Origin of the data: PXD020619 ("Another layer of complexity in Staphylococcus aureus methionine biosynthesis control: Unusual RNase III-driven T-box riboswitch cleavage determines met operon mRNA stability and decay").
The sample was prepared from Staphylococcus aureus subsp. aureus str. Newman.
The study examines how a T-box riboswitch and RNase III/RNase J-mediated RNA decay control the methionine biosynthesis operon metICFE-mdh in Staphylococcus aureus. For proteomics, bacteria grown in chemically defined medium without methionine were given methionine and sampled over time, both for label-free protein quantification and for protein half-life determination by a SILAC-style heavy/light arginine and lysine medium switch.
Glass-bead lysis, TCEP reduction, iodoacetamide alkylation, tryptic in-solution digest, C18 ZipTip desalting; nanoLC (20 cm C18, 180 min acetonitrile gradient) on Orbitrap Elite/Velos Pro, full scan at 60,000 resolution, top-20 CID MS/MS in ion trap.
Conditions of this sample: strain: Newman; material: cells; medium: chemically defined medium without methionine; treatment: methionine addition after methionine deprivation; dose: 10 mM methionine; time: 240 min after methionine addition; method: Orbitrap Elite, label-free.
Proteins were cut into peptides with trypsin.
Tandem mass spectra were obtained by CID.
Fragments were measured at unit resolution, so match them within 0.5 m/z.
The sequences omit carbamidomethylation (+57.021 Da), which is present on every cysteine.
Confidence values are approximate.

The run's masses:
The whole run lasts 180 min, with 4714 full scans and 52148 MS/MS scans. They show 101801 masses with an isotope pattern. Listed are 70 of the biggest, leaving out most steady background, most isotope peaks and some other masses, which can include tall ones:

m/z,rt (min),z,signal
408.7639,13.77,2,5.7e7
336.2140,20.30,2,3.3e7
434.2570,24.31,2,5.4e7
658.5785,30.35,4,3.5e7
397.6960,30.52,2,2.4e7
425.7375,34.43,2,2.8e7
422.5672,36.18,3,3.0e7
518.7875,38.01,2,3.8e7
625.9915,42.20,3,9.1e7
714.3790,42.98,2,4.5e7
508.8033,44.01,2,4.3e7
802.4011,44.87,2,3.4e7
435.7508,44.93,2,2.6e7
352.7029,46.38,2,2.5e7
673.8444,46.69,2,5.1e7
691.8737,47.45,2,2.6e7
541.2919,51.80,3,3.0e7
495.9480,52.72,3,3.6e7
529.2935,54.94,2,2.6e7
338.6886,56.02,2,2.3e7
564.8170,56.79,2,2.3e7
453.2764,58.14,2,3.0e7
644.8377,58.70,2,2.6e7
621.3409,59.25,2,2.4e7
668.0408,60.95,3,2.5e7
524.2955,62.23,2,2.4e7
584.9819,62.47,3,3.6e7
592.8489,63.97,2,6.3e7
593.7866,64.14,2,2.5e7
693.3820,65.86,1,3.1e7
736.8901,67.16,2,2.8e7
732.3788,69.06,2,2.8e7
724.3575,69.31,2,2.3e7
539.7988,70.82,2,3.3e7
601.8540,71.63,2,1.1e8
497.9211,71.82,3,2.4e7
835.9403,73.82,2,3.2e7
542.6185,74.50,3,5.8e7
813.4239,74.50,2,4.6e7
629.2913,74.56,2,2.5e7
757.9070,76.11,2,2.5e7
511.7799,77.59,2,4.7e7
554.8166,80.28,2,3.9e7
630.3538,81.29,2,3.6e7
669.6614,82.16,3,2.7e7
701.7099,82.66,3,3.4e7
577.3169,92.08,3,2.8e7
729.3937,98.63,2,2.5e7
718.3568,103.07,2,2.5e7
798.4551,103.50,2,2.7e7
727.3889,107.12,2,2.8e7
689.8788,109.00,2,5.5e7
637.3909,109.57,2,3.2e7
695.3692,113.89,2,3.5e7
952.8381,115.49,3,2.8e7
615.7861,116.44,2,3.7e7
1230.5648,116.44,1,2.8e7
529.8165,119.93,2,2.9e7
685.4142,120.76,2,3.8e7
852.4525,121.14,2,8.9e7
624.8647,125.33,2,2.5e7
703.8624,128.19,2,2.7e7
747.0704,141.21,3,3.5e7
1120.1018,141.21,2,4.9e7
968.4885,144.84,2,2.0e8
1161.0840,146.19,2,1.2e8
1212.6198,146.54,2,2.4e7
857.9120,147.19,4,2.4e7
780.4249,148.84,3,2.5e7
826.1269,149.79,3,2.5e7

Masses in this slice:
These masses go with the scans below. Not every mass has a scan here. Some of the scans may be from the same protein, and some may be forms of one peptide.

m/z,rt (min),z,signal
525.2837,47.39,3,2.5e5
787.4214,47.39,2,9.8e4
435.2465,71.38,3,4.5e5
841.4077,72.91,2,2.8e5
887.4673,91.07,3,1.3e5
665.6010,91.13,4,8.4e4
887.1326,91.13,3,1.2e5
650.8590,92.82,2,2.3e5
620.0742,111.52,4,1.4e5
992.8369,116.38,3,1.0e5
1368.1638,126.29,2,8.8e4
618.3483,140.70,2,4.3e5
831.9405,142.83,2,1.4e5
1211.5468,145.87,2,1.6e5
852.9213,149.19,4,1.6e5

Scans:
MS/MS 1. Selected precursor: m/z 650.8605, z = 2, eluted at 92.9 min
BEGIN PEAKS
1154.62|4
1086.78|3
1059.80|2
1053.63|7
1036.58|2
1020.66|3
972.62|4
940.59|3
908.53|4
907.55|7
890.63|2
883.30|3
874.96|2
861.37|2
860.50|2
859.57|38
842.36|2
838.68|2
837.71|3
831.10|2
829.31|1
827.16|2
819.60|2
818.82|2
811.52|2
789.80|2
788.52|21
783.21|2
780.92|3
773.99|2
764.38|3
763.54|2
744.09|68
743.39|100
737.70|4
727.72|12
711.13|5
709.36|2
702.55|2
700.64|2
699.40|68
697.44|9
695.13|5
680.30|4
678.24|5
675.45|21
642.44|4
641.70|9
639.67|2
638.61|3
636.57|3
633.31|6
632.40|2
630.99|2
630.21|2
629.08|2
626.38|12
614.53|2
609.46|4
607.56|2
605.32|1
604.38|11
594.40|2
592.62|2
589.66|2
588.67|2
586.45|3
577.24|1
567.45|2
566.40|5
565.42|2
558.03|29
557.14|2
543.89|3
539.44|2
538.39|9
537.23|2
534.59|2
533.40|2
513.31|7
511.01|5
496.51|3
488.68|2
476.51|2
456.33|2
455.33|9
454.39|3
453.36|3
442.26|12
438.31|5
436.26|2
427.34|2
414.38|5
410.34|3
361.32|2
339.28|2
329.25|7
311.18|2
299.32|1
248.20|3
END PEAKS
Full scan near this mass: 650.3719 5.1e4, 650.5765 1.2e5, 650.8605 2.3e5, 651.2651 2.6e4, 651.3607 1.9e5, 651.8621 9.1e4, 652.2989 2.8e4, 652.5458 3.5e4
Matches: {"DVNIALANELTK": 0.99}
Peak annotations: y2 248.20; b3 329.25; a4 414.38; b4 442.26; b5 513.31; y10 2+ 543.89; y5-H2O 586.45; y5 604.38; y5 13C 605.32; b6-NH3 609.46; b6 626.38; precursor-H2O 2+ 641.70; y6 675.45; b7 697.44; y7 788.52; b8 811.52; y8 859.57; y8 13C 860.50; b9 940.59; y9 972.62; b10 1053.63; y10 1086.78; b11 1154.62

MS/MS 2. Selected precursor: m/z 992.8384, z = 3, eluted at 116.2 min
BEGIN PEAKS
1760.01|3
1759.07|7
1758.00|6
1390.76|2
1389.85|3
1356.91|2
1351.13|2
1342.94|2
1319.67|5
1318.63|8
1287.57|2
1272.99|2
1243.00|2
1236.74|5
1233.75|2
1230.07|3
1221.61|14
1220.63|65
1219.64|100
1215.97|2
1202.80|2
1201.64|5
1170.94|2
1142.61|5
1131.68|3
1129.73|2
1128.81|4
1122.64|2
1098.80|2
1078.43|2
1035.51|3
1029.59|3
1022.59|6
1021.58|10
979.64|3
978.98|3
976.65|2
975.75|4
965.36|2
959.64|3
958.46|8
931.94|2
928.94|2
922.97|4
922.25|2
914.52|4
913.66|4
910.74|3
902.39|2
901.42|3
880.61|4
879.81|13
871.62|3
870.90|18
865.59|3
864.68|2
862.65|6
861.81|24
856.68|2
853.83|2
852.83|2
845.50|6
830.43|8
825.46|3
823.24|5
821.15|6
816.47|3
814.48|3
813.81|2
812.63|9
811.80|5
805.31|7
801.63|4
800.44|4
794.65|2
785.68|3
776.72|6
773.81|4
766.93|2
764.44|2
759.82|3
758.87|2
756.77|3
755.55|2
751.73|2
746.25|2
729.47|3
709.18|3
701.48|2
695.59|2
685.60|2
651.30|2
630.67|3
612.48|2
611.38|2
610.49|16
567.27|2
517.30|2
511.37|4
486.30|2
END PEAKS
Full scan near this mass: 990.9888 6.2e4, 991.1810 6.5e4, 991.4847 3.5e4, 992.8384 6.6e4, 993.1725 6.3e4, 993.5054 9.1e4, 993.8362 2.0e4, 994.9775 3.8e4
Matches: {"LKVSTTPDASDVFIIAVPTPNNDDQYR": 0.90}
Peak annotations: y10 2+ 610.49; b16 2+ 830.43; b17-H2O 2+ or b17-NH3 2+ 870.90; b17 2+ 879.81; b9 913.66; y8 1021.58; y8 13C 1022.59; y9 1122.64; y10 1219.64; y10 13C 1220.63; y11 1318.63; y11 13C 1319.67; b17 1758.00; b17 13C 1759.07

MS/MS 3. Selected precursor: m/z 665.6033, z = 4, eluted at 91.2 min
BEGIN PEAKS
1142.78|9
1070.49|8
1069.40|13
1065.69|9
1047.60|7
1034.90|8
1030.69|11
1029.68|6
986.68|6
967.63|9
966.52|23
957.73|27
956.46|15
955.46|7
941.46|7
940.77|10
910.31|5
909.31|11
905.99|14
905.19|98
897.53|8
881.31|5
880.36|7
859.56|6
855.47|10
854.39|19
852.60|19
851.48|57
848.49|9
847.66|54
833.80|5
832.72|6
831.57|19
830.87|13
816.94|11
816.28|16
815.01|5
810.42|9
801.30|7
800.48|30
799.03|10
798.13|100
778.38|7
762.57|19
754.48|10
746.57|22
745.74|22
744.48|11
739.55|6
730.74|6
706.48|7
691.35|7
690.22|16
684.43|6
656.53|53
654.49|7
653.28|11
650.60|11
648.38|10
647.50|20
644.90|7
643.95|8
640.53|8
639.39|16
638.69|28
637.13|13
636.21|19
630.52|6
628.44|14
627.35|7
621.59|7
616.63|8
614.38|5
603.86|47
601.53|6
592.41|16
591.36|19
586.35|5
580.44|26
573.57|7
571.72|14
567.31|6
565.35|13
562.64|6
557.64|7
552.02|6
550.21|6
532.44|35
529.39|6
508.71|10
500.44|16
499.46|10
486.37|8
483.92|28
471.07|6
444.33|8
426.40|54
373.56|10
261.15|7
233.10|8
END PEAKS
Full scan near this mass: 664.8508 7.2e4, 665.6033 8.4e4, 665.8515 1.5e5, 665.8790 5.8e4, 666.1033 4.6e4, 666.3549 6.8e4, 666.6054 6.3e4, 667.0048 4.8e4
Matches: {"VNIHQPGPGVGGHCLAVDPYFIIAK": 0.99}
Peak annotations: y7 2+ or y4-H2O 426.40; y4 444.33; y8 2+ 483.92; b10 2+ 500.44; b16 3+ 532.44; y5 591.36; b18 3+ 603.86; y6 754.48; b15 2+ 762.57; b16 2+ 798.13; y15 2+ 830.87; b17 2+ 847.66; y7 851.48; y7 13C 852.60; y24 3+ 854.39; y16 2+ 880.36; b18 2+ 905.19; y17 2+ 909.31; y18 2+ 957.73; y8 966.52; y8 13C 967.63; b20 2+ or y20 2+ 1034.90; y9-H2O 1047.60; y9 1065.69

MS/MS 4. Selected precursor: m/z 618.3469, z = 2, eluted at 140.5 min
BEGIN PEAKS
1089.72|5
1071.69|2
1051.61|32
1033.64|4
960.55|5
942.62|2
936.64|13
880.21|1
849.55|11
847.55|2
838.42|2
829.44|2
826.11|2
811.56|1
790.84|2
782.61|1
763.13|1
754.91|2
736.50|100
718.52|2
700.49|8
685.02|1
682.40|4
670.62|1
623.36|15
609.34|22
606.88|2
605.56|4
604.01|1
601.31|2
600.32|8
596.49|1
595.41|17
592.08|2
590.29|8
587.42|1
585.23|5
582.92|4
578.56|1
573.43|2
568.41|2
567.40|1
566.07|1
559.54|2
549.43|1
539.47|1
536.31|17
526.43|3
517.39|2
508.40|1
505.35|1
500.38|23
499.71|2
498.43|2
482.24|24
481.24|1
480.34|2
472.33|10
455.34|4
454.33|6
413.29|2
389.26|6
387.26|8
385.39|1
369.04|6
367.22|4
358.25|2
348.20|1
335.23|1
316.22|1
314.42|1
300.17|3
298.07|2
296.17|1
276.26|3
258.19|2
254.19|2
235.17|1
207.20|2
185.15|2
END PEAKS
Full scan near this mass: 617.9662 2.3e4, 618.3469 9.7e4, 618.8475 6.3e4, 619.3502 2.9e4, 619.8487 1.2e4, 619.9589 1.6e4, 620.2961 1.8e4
Matches: {"ALDSILSFLEK": 0.99}
Peak annotations: b2 185.15; y2 276.26; b3 300.17; b4 387.26; y3 389.26; a5 472.33; b5-H2O 482.24; b5 500.38; y9 2+ 526.43; y4 536.31; y10 2+ 582.92; b6-H2O 595.41; b6-H2O 13C 596.49; precursor-H2O 2+ 609.34; y5 623.36; b7-H2O 682.40; b7 700.49; y6-H2O 718.52; y6 736.50; b8 847.55; y7 849.55; y8 936.64; b9-H2O 942.62; b9 960.55; y9-H2O 1033.64; y9 1051.61; b10 1089.72

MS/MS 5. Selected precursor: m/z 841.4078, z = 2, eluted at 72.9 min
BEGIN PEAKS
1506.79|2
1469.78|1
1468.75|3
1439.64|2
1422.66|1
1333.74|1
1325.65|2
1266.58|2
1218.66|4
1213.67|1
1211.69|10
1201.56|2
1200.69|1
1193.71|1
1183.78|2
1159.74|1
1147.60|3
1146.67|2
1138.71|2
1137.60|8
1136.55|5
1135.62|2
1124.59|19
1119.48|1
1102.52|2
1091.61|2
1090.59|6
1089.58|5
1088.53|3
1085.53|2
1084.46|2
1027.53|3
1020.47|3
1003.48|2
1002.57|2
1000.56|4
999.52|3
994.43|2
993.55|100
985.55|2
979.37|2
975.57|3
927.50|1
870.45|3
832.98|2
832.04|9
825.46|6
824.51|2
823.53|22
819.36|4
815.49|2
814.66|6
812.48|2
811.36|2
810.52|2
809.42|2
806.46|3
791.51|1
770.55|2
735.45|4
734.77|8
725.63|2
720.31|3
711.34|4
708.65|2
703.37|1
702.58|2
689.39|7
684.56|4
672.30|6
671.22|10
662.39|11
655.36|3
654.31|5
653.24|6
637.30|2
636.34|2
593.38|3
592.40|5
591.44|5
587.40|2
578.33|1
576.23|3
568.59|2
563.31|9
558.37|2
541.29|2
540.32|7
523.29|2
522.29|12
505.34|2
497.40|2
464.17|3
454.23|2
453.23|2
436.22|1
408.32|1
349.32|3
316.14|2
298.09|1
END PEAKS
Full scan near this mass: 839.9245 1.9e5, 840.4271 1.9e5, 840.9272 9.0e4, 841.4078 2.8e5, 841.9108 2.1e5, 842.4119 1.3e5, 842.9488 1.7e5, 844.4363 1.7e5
Matches: {"EINNSMPAYVVDTTK": 0.99}
Peak annotations: y3 349.32; y4 464.17; b5-H2O 540.32; b5 558.37; y5 563.31; y6 662.39; b6-H2O 671.22; b6 689.39; y7 825.46; y9-H2O 975.57; y9 993.55; y9 13C 994.43; b9-H2O 1002.57; b9 1020.47; b10-NH3 1102.52; y10 1124.59; y11 1211.69; b11 1218.66; y12 1325.65

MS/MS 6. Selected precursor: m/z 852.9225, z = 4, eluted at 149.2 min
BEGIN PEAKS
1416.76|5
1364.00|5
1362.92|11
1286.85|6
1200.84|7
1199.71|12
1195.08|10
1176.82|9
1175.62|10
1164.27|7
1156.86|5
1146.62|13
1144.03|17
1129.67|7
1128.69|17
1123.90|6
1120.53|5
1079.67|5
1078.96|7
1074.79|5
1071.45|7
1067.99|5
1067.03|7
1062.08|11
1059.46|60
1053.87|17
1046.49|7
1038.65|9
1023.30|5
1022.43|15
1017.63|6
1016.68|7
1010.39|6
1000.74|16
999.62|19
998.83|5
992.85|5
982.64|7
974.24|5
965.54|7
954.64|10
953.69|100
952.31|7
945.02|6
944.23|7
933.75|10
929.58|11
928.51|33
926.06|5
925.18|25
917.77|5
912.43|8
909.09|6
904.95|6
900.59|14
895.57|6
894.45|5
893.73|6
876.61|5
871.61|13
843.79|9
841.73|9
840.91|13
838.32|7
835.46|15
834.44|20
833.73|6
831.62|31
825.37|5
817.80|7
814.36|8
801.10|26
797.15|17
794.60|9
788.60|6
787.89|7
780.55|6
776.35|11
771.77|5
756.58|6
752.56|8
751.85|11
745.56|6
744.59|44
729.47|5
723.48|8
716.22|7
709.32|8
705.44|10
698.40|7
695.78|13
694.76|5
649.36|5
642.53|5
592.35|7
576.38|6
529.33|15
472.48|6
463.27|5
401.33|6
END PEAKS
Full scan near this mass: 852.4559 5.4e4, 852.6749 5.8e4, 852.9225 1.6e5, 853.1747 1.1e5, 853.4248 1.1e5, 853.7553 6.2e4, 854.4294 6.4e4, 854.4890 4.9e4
Matches: {"TMDDFVKPVIENLGFTIGEDIYLVHCPER selected as M+1": 0.95}
Peak annotations: y3 401.33; b4 463.27; y5 698.40; b6 709.32; y12 2+ 744.59; b13 2+ 751.85; y6 797.15; y13 2+ 801.10; y23 3+ 900.59; y15 2+ 925.18; y24 3+ 933.75; y16 2+ 953.69; y27 3+ 1059.46; y18 2+ 1067.03; b10-H2O 1128.69; b10-H2O 13C 1129.67; b10 1146.62

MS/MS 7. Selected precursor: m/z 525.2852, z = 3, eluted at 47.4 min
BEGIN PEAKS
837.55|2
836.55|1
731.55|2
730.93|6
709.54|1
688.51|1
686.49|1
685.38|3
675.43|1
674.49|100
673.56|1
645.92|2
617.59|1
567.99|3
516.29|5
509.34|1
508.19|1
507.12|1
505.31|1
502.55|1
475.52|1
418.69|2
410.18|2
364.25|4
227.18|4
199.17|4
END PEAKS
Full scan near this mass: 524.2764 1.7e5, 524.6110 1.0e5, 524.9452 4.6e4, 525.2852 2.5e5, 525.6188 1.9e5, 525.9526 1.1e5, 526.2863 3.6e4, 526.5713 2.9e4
Matches: {"IIGGVTEACIEAGKR": 0.90}
Peak annotations: a2 199.17; b2 227.18; y10 2+ 567.99; y13 2+ 674.49; y14 2+ 730.93

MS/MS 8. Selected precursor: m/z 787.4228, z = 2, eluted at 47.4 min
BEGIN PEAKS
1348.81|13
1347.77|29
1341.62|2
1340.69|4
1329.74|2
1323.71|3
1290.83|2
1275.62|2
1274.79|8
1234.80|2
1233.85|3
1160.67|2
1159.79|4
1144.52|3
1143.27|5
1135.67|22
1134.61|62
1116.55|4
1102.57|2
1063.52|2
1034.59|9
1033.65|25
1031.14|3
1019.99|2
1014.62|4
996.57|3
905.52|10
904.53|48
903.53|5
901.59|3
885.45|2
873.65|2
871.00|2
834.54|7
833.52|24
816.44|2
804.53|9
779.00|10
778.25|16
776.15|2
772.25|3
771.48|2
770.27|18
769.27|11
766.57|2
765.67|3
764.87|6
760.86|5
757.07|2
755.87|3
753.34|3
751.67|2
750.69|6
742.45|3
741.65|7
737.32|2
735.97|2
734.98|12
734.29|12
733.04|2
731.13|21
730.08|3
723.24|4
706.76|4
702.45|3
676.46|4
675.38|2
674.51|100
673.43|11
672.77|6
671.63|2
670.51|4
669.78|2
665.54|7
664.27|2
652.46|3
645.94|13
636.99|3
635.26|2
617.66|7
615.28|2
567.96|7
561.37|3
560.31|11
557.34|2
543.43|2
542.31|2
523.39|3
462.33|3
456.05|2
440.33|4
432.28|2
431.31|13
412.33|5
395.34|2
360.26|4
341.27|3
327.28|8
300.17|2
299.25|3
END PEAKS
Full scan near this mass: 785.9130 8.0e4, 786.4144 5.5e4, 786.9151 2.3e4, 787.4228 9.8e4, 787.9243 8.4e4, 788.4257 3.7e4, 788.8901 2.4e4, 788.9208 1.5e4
Matches: {"IIGGVTEACIEAGKR": 0.99}
Peak annotations: b4 341.27; y3 360.26; a5 412.33; y4 431.31; y4 13C 432.28; b5 440.33; b6-H2O 523.39; y5-H2O 542.31; y5-NH3 543.43; y5 560.31; y5 13C 561.37; y12 2+ 645.94; b7-H2O 652.46; b7 670.51; b7 13C 671.63; y6 673.43; y13 2+ 674.51; y14 2+ 731.13; precursor-H2O 2+ 778.25; y7-NH3 816.44; y7 833.52; y7 13C 834.54; b9 901.59; y8 904.53; y8 13C 905.52; b10-H2O 996.57; b10 1014.62; y9 1033.65; y9 13C 1034.59; y10-H2O 1116.55; y10 1134.61; y10 13C 1135.67; y13-H2O 1329.74; y13 1347.77; y13 13C 1348.81

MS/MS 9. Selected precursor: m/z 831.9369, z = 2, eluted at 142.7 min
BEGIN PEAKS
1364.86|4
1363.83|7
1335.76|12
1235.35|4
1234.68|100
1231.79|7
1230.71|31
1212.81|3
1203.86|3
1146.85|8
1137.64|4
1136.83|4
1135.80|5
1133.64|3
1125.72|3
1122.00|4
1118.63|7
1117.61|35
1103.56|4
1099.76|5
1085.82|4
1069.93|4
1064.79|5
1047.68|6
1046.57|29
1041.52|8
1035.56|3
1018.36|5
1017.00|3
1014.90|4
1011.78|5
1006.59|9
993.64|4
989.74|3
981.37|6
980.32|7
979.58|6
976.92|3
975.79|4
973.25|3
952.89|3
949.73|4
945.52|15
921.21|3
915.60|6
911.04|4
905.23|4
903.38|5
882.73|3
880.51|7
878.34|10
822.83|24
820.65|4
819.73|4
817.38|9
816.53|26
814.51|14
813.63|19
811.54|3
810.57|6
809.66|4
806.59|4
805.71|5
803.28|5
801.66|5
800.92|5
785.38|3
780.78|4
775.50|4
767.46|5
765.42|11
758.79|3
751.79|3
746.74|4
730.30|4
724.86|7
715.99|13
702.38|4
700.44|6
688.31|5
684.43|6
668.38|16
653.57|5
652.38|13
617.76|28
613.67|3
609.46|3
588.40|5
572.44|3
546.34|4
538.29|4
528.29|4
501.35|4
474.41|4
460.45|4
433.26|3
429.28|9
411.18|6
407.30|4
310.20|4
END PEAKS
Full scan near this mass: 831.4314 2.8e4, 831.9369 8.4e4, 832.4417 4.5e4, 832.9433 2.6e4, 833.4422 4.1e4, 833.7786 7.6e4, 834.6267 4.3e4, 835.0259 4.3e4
Matches: {"ITLTPMQIINMMTR": 0.99}
Peak annotations: b3-H2O 310.20; y3 407.30; b4 429.28; y4 538.29; y10 2+ 617.76; y5 652.38; y5 13C 653.57; y11 2+ 668.38; y12-H2O 2+ 715.99; y6 765.42; b7-H2O 767.46; b7 785.38; precursor-H2O 2+ 822.83; y7 878.34; b8-H2O 880.51; b9-H2O 993.64; y8 1006.59; b9 1011.78; b10 1125.72; y9 1137.64; y10 1234.68; y11 1335.76

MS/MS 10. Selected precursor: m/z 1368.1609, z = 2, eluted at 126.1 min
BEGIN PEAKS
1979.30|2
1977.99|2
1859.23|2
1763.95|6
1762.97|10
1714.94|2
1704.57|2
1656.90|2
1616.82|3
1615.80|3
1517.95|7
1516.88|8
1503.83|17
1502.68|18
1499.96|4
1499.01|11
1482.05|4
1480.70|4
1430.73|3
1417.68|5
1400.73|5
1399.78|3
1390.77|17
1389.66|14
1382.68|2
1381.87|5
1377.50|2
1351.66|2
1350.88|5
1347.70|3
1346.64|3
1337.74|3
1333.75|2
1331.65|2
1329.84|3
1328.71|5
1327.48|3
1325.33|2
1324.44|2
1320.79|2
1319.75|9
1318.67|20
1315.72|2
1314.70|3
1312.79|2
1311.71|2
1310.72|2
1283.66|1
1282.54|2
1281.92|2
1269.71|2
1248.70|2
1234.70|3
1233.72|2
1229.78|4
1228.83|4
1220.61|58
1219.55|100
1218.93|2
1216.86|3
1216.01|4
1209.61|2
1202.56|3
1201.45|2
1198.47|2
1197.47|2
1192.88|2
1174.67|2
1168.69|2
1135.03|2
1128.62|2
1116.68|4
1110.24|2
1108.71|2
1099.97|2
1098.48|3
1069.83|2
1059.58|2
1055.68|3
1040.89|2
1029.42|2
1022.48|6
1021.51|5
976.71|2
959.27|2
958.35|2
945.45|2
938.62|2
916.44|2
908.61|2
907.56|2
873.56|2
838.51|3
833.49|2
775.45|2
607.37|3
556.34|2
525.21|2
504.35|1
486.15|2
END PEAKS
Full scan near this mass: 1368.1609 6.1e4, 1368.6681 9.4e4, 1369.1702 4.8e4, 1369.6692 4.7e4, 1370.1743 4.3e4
Relative to scan 2, this peptide measures about 241.19 Da lighter. Shared peaks include scan 2's y8, y10 and y11. Moved by the same mass: scan 2's b17 to 1516.88 (b15 here).
Matches: {"VSTTPDASDVFIIAVPTPNNDDQYR": 0.90}
Peak annotations: y8 1021.51; y10-NH3 1202.56; y10 1219.55; y10 13C 1220.61; y11 1318.67; y11 13C 1319.75; b13-H2O 1328.71; b13-H2O 13C 1329.84; b13 1346.64; b13 13C 1347.70; y12 1389.66; b14-H2O 1399.78; b14-NH3 1400.73; b14 1417.68; b15-H2O 1499.01; b15-H2O 13C 1499.96; y13 1502.68; y13 13C 1503.83; b15 1516.88; b15 13C 1517.95; y14 1615.80; y14 13C 1616.82; b17 1714.94; y15 1762.97; y15 13C 1763.95

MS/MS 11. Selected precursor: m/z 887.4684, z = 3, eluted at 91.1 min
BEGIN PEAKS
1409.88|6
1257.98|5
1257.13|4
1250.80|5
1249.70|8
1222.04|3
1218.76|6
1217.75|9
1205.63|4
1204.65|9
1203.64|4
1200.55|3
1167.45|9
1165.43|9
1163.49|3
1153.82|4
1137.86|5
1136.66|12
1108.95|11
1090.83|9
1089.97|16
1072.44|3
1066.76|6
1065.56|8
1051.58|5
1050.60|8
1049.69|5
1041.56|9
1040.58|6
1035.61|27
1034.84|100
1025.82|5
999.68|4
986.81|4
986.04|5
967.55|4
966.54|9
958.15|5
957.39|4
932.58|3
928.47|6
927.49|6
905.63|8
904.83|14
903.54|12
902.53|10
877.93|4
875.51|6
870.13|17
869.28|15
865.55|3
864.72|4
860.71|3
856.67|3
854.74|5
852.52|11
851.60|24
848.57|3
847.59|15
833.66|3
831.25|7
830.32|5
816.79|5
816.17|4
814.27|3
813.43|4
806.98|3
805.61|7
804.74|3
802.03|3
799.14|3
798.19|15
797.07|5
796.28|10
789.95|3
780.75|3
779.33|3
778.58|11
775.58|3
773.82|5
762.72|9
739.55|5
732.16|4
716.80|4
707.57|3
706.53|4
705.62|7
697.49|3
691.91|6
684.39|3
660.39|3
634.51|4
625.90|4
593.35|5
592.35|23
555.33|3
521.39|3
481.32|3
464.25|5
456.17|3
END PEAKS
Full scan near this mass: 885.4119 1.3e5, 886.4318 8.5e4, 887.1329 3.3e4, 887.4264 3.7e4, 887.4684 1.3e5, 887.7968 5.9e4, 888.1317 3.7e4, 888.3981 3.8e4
Matches: {"VNIHQPGPGVGGHCLAVDPYFIIAK selected as M+1": 0.98}
Peak annotations: b4 464.25; b5 592.35; b5 13C 593.35; b15 2+ 762.72; y22 3+ 778.58; b16 2+ 798.19; b17 2+ 847.59; y7 851.60; y7 13C 852.52; b18 2+ 904.83; y8 966.54; y8 13C 967.55; b10 999.68; y20 2+ 1034.84; y9 1065.56; b21 2+ 1108.95; y10 1136.66; y10 13C 1137.86; b22 2+ 1165.43; y22 2+ 1167.45; y11 1249.70; y12 1409.88

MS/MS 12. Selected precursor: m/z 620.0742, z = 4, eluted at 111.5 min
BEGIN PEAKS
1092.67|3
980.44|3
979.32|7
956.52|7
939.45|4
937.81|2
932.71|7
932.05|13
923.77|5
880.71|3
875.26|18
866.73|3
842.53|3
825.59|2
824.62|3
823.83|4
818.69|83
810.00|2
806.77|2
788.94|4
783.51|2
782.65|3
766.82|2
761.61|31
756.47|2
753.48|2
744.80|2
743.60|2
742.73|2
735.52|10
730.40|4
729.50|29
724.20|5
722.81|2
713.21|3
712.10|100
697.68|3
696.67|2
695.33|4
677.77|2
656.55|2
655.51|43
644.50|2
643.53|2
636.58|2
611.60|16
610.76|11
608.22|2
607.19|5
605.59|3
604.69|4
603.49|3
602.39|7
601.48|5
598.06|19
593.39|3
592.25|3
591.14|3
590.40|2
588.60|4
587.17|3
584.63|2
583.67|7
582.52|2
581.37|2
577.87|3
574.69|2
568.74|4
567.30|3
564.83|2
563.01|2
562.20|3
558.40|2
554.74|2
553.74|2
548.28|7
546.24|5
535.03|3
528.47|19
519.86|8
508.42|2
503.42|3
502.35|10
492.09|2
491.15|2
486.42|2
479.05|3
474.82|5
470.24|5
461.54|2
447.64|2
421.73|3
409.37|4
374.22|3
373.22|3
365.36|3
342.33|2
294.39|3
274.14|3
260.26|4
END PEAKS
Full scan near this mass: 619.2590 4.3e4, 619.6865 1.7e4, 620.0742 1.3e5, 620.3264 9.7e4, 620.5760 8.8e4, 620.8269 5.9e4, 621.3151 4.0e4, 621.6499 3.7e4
Matches: {"ICNNLNINVLDVIEMANKHPR": 0.99}
Peak annotations: b2 274.14; y3 409.37; b4 502.35; b4 13C 503.42; b9 2+ 528.47; y10 2+ 598.06; y11 2+ 655.51; y12 2+ 712.10; b6 729.50; b6 13C 730.40; y19 3+ 735.52; y13 2+ 761.61; y14 2+ 818.69; b7 842.53; y15 2+ 875.26; y16 2+ 932.05; b8 956.52

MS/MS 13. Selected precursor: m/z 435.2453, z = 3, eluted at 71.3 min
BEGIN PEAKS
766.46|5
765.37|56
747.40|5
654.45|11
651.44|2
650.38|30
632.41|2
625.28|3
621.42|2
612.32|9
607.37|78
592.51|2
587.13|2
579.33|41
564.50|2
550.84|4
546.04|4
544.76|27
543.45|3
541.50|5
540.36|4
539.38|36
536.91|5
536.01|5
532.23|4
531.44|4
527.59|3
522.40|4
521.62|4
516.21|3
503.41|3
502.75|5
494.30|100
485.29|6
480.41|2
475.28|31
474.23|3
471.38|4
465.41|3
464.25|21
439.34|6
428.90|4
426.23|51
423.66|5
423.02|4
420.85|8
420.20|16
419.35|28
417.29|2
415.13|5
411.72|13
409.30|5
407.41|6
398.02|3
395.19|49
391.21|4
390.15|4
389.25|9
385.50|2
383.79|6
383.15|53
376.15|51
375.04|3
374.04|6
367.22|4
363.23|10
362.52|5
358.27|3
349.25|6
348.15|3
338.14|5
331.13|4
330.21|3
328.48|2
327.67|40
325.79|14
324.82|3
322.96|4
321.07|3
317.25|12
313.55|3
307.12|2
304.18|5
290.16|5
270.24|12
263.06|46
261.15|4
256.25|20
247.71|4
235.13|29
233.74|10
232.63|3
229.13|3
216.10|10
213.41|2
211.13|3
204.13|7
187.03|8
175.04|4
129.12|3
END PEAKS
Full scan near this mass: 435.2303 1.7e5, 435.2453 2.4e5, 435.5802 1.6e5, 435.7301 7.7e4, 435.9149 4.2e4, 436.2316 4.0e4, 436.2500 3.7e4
Matches: no confident match

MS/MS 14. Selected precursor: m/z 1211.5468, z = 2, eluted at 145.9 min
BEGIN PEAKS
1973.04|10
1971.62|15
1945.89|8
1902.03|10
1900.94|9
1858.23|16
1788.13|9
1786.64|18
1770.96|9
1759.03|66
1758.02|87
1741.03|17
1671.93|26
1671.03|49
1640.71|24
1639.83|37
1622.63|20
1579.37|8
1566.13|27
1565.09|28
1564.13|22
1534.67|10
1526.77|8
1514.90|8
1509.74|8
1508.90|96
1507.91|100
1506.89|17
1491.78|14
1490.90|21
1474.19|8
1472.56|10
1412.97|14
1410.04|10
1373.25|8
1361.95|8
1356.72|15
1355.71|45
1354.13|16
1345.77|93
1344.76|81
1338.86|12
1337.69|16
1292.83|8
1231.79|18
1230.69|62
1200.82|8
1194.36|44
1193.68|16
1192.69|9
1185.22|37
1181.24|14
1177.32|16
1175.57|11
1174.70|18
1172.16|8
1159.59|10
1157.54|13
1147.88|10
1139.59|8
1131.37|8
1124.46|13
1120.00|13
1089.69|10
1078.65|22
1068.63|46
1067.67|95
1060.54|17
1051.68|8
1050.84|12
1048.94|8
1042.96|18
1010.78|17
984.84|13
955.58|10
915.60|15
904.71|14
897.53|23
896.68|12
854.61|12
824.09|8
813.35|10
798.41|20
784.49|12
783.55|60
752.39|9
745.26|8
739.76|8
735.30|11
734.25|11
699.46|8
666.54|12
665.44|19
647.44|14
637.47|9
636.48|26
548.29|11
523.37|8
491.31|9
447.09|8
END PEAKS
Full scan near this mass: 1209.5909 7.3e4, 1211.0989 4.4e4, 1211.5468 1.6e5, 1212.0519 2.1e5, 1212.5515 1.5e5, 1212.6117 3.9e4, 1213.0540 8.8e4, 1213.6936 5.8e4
Matches: {"SSFEDVSYYNYGNIFNFIDK": 0.99}
Peak annotations: b5-H2O 548.29; y5 636.48; y5 13C 637.47; b6-H2O 647.44; b6 665.44; b7 752.39; y6 783.55; y6 13C 784.49; y7 896.68; b8-H2O 897.53; b8 915.60; y8 1010.78; b9-H2O 1060.54; y9 1067.67; y9 13C 1068.63; b9 1078.65; b10-H2O 1174.70; b10 1192.69; y10 1230.69; y10 13C 1231.79; b11-H2O 1337.69; b11-H2O 13C 1338.86; y11 1344.76; b11 1355.71; b11 13C 1356.72; y12 1507.91; y12 13C 1508.90; b13 1526.77; b14 1639.83; b14 13C 1640.71; y13 1671.03; y13 13C 1671.93; y14 1758.02; y14 13C 1759.03; b16 1900.94; b16 13C 1902.03

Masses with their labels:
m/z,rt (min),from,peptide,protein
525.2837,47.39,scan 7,IIGGVTEACIEAGKR,capO
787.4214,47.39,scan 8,IIGGVTEACIEAGKR,capO
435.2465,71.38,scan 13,unknown,-
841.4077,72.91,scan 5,EINNSMPAYVVDTTK,capO
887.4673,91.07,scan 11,VNIHQPGPGVGGHCLAVDPYFIIAK selected as M+1,capO
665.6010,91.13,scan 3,VNIHQPGPGVGGHCLAVDPYFIIAK,capO
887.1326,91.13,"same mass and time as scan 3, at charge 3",VNIHQPGPGVGGHCLAVDPYFIIAK,capO
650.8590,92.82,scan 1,DVNIALANELTK,capO
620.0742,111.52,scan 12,ICNNLNINVLDVIEMANKHPR,capO
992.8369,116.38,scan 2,LKVSTTPDASDVFIIAVPTPNNDDQYR,capO
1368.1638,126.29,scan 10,VSTTPDASDVFIIAVPTPNNDDQYR,capO
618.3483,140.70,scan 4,ALDSILSFLEK,capO
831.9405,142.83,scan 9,ITLTPMQIINMMTR,fdhD
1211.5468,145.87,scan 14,SSFEDVSYYNYGNIFNFIDK,capO
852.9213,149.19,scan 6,TMDDFVKPVIENLGFTIGEDIYLVHCPER selected as M+1,capO

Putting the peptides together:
- Scans 1, 2, 3, 4, 5, 6, 7, 8, 10, 11, 12 and 14: 10 peptides of Capsular polysaccharide biosynthesis protein CapO (capO, A0A0H3K6C8). These scans cover residues 64-90, 100-110, 124-152, 168-182, 212-269, 282-296 and 401-420 of its 420 residues.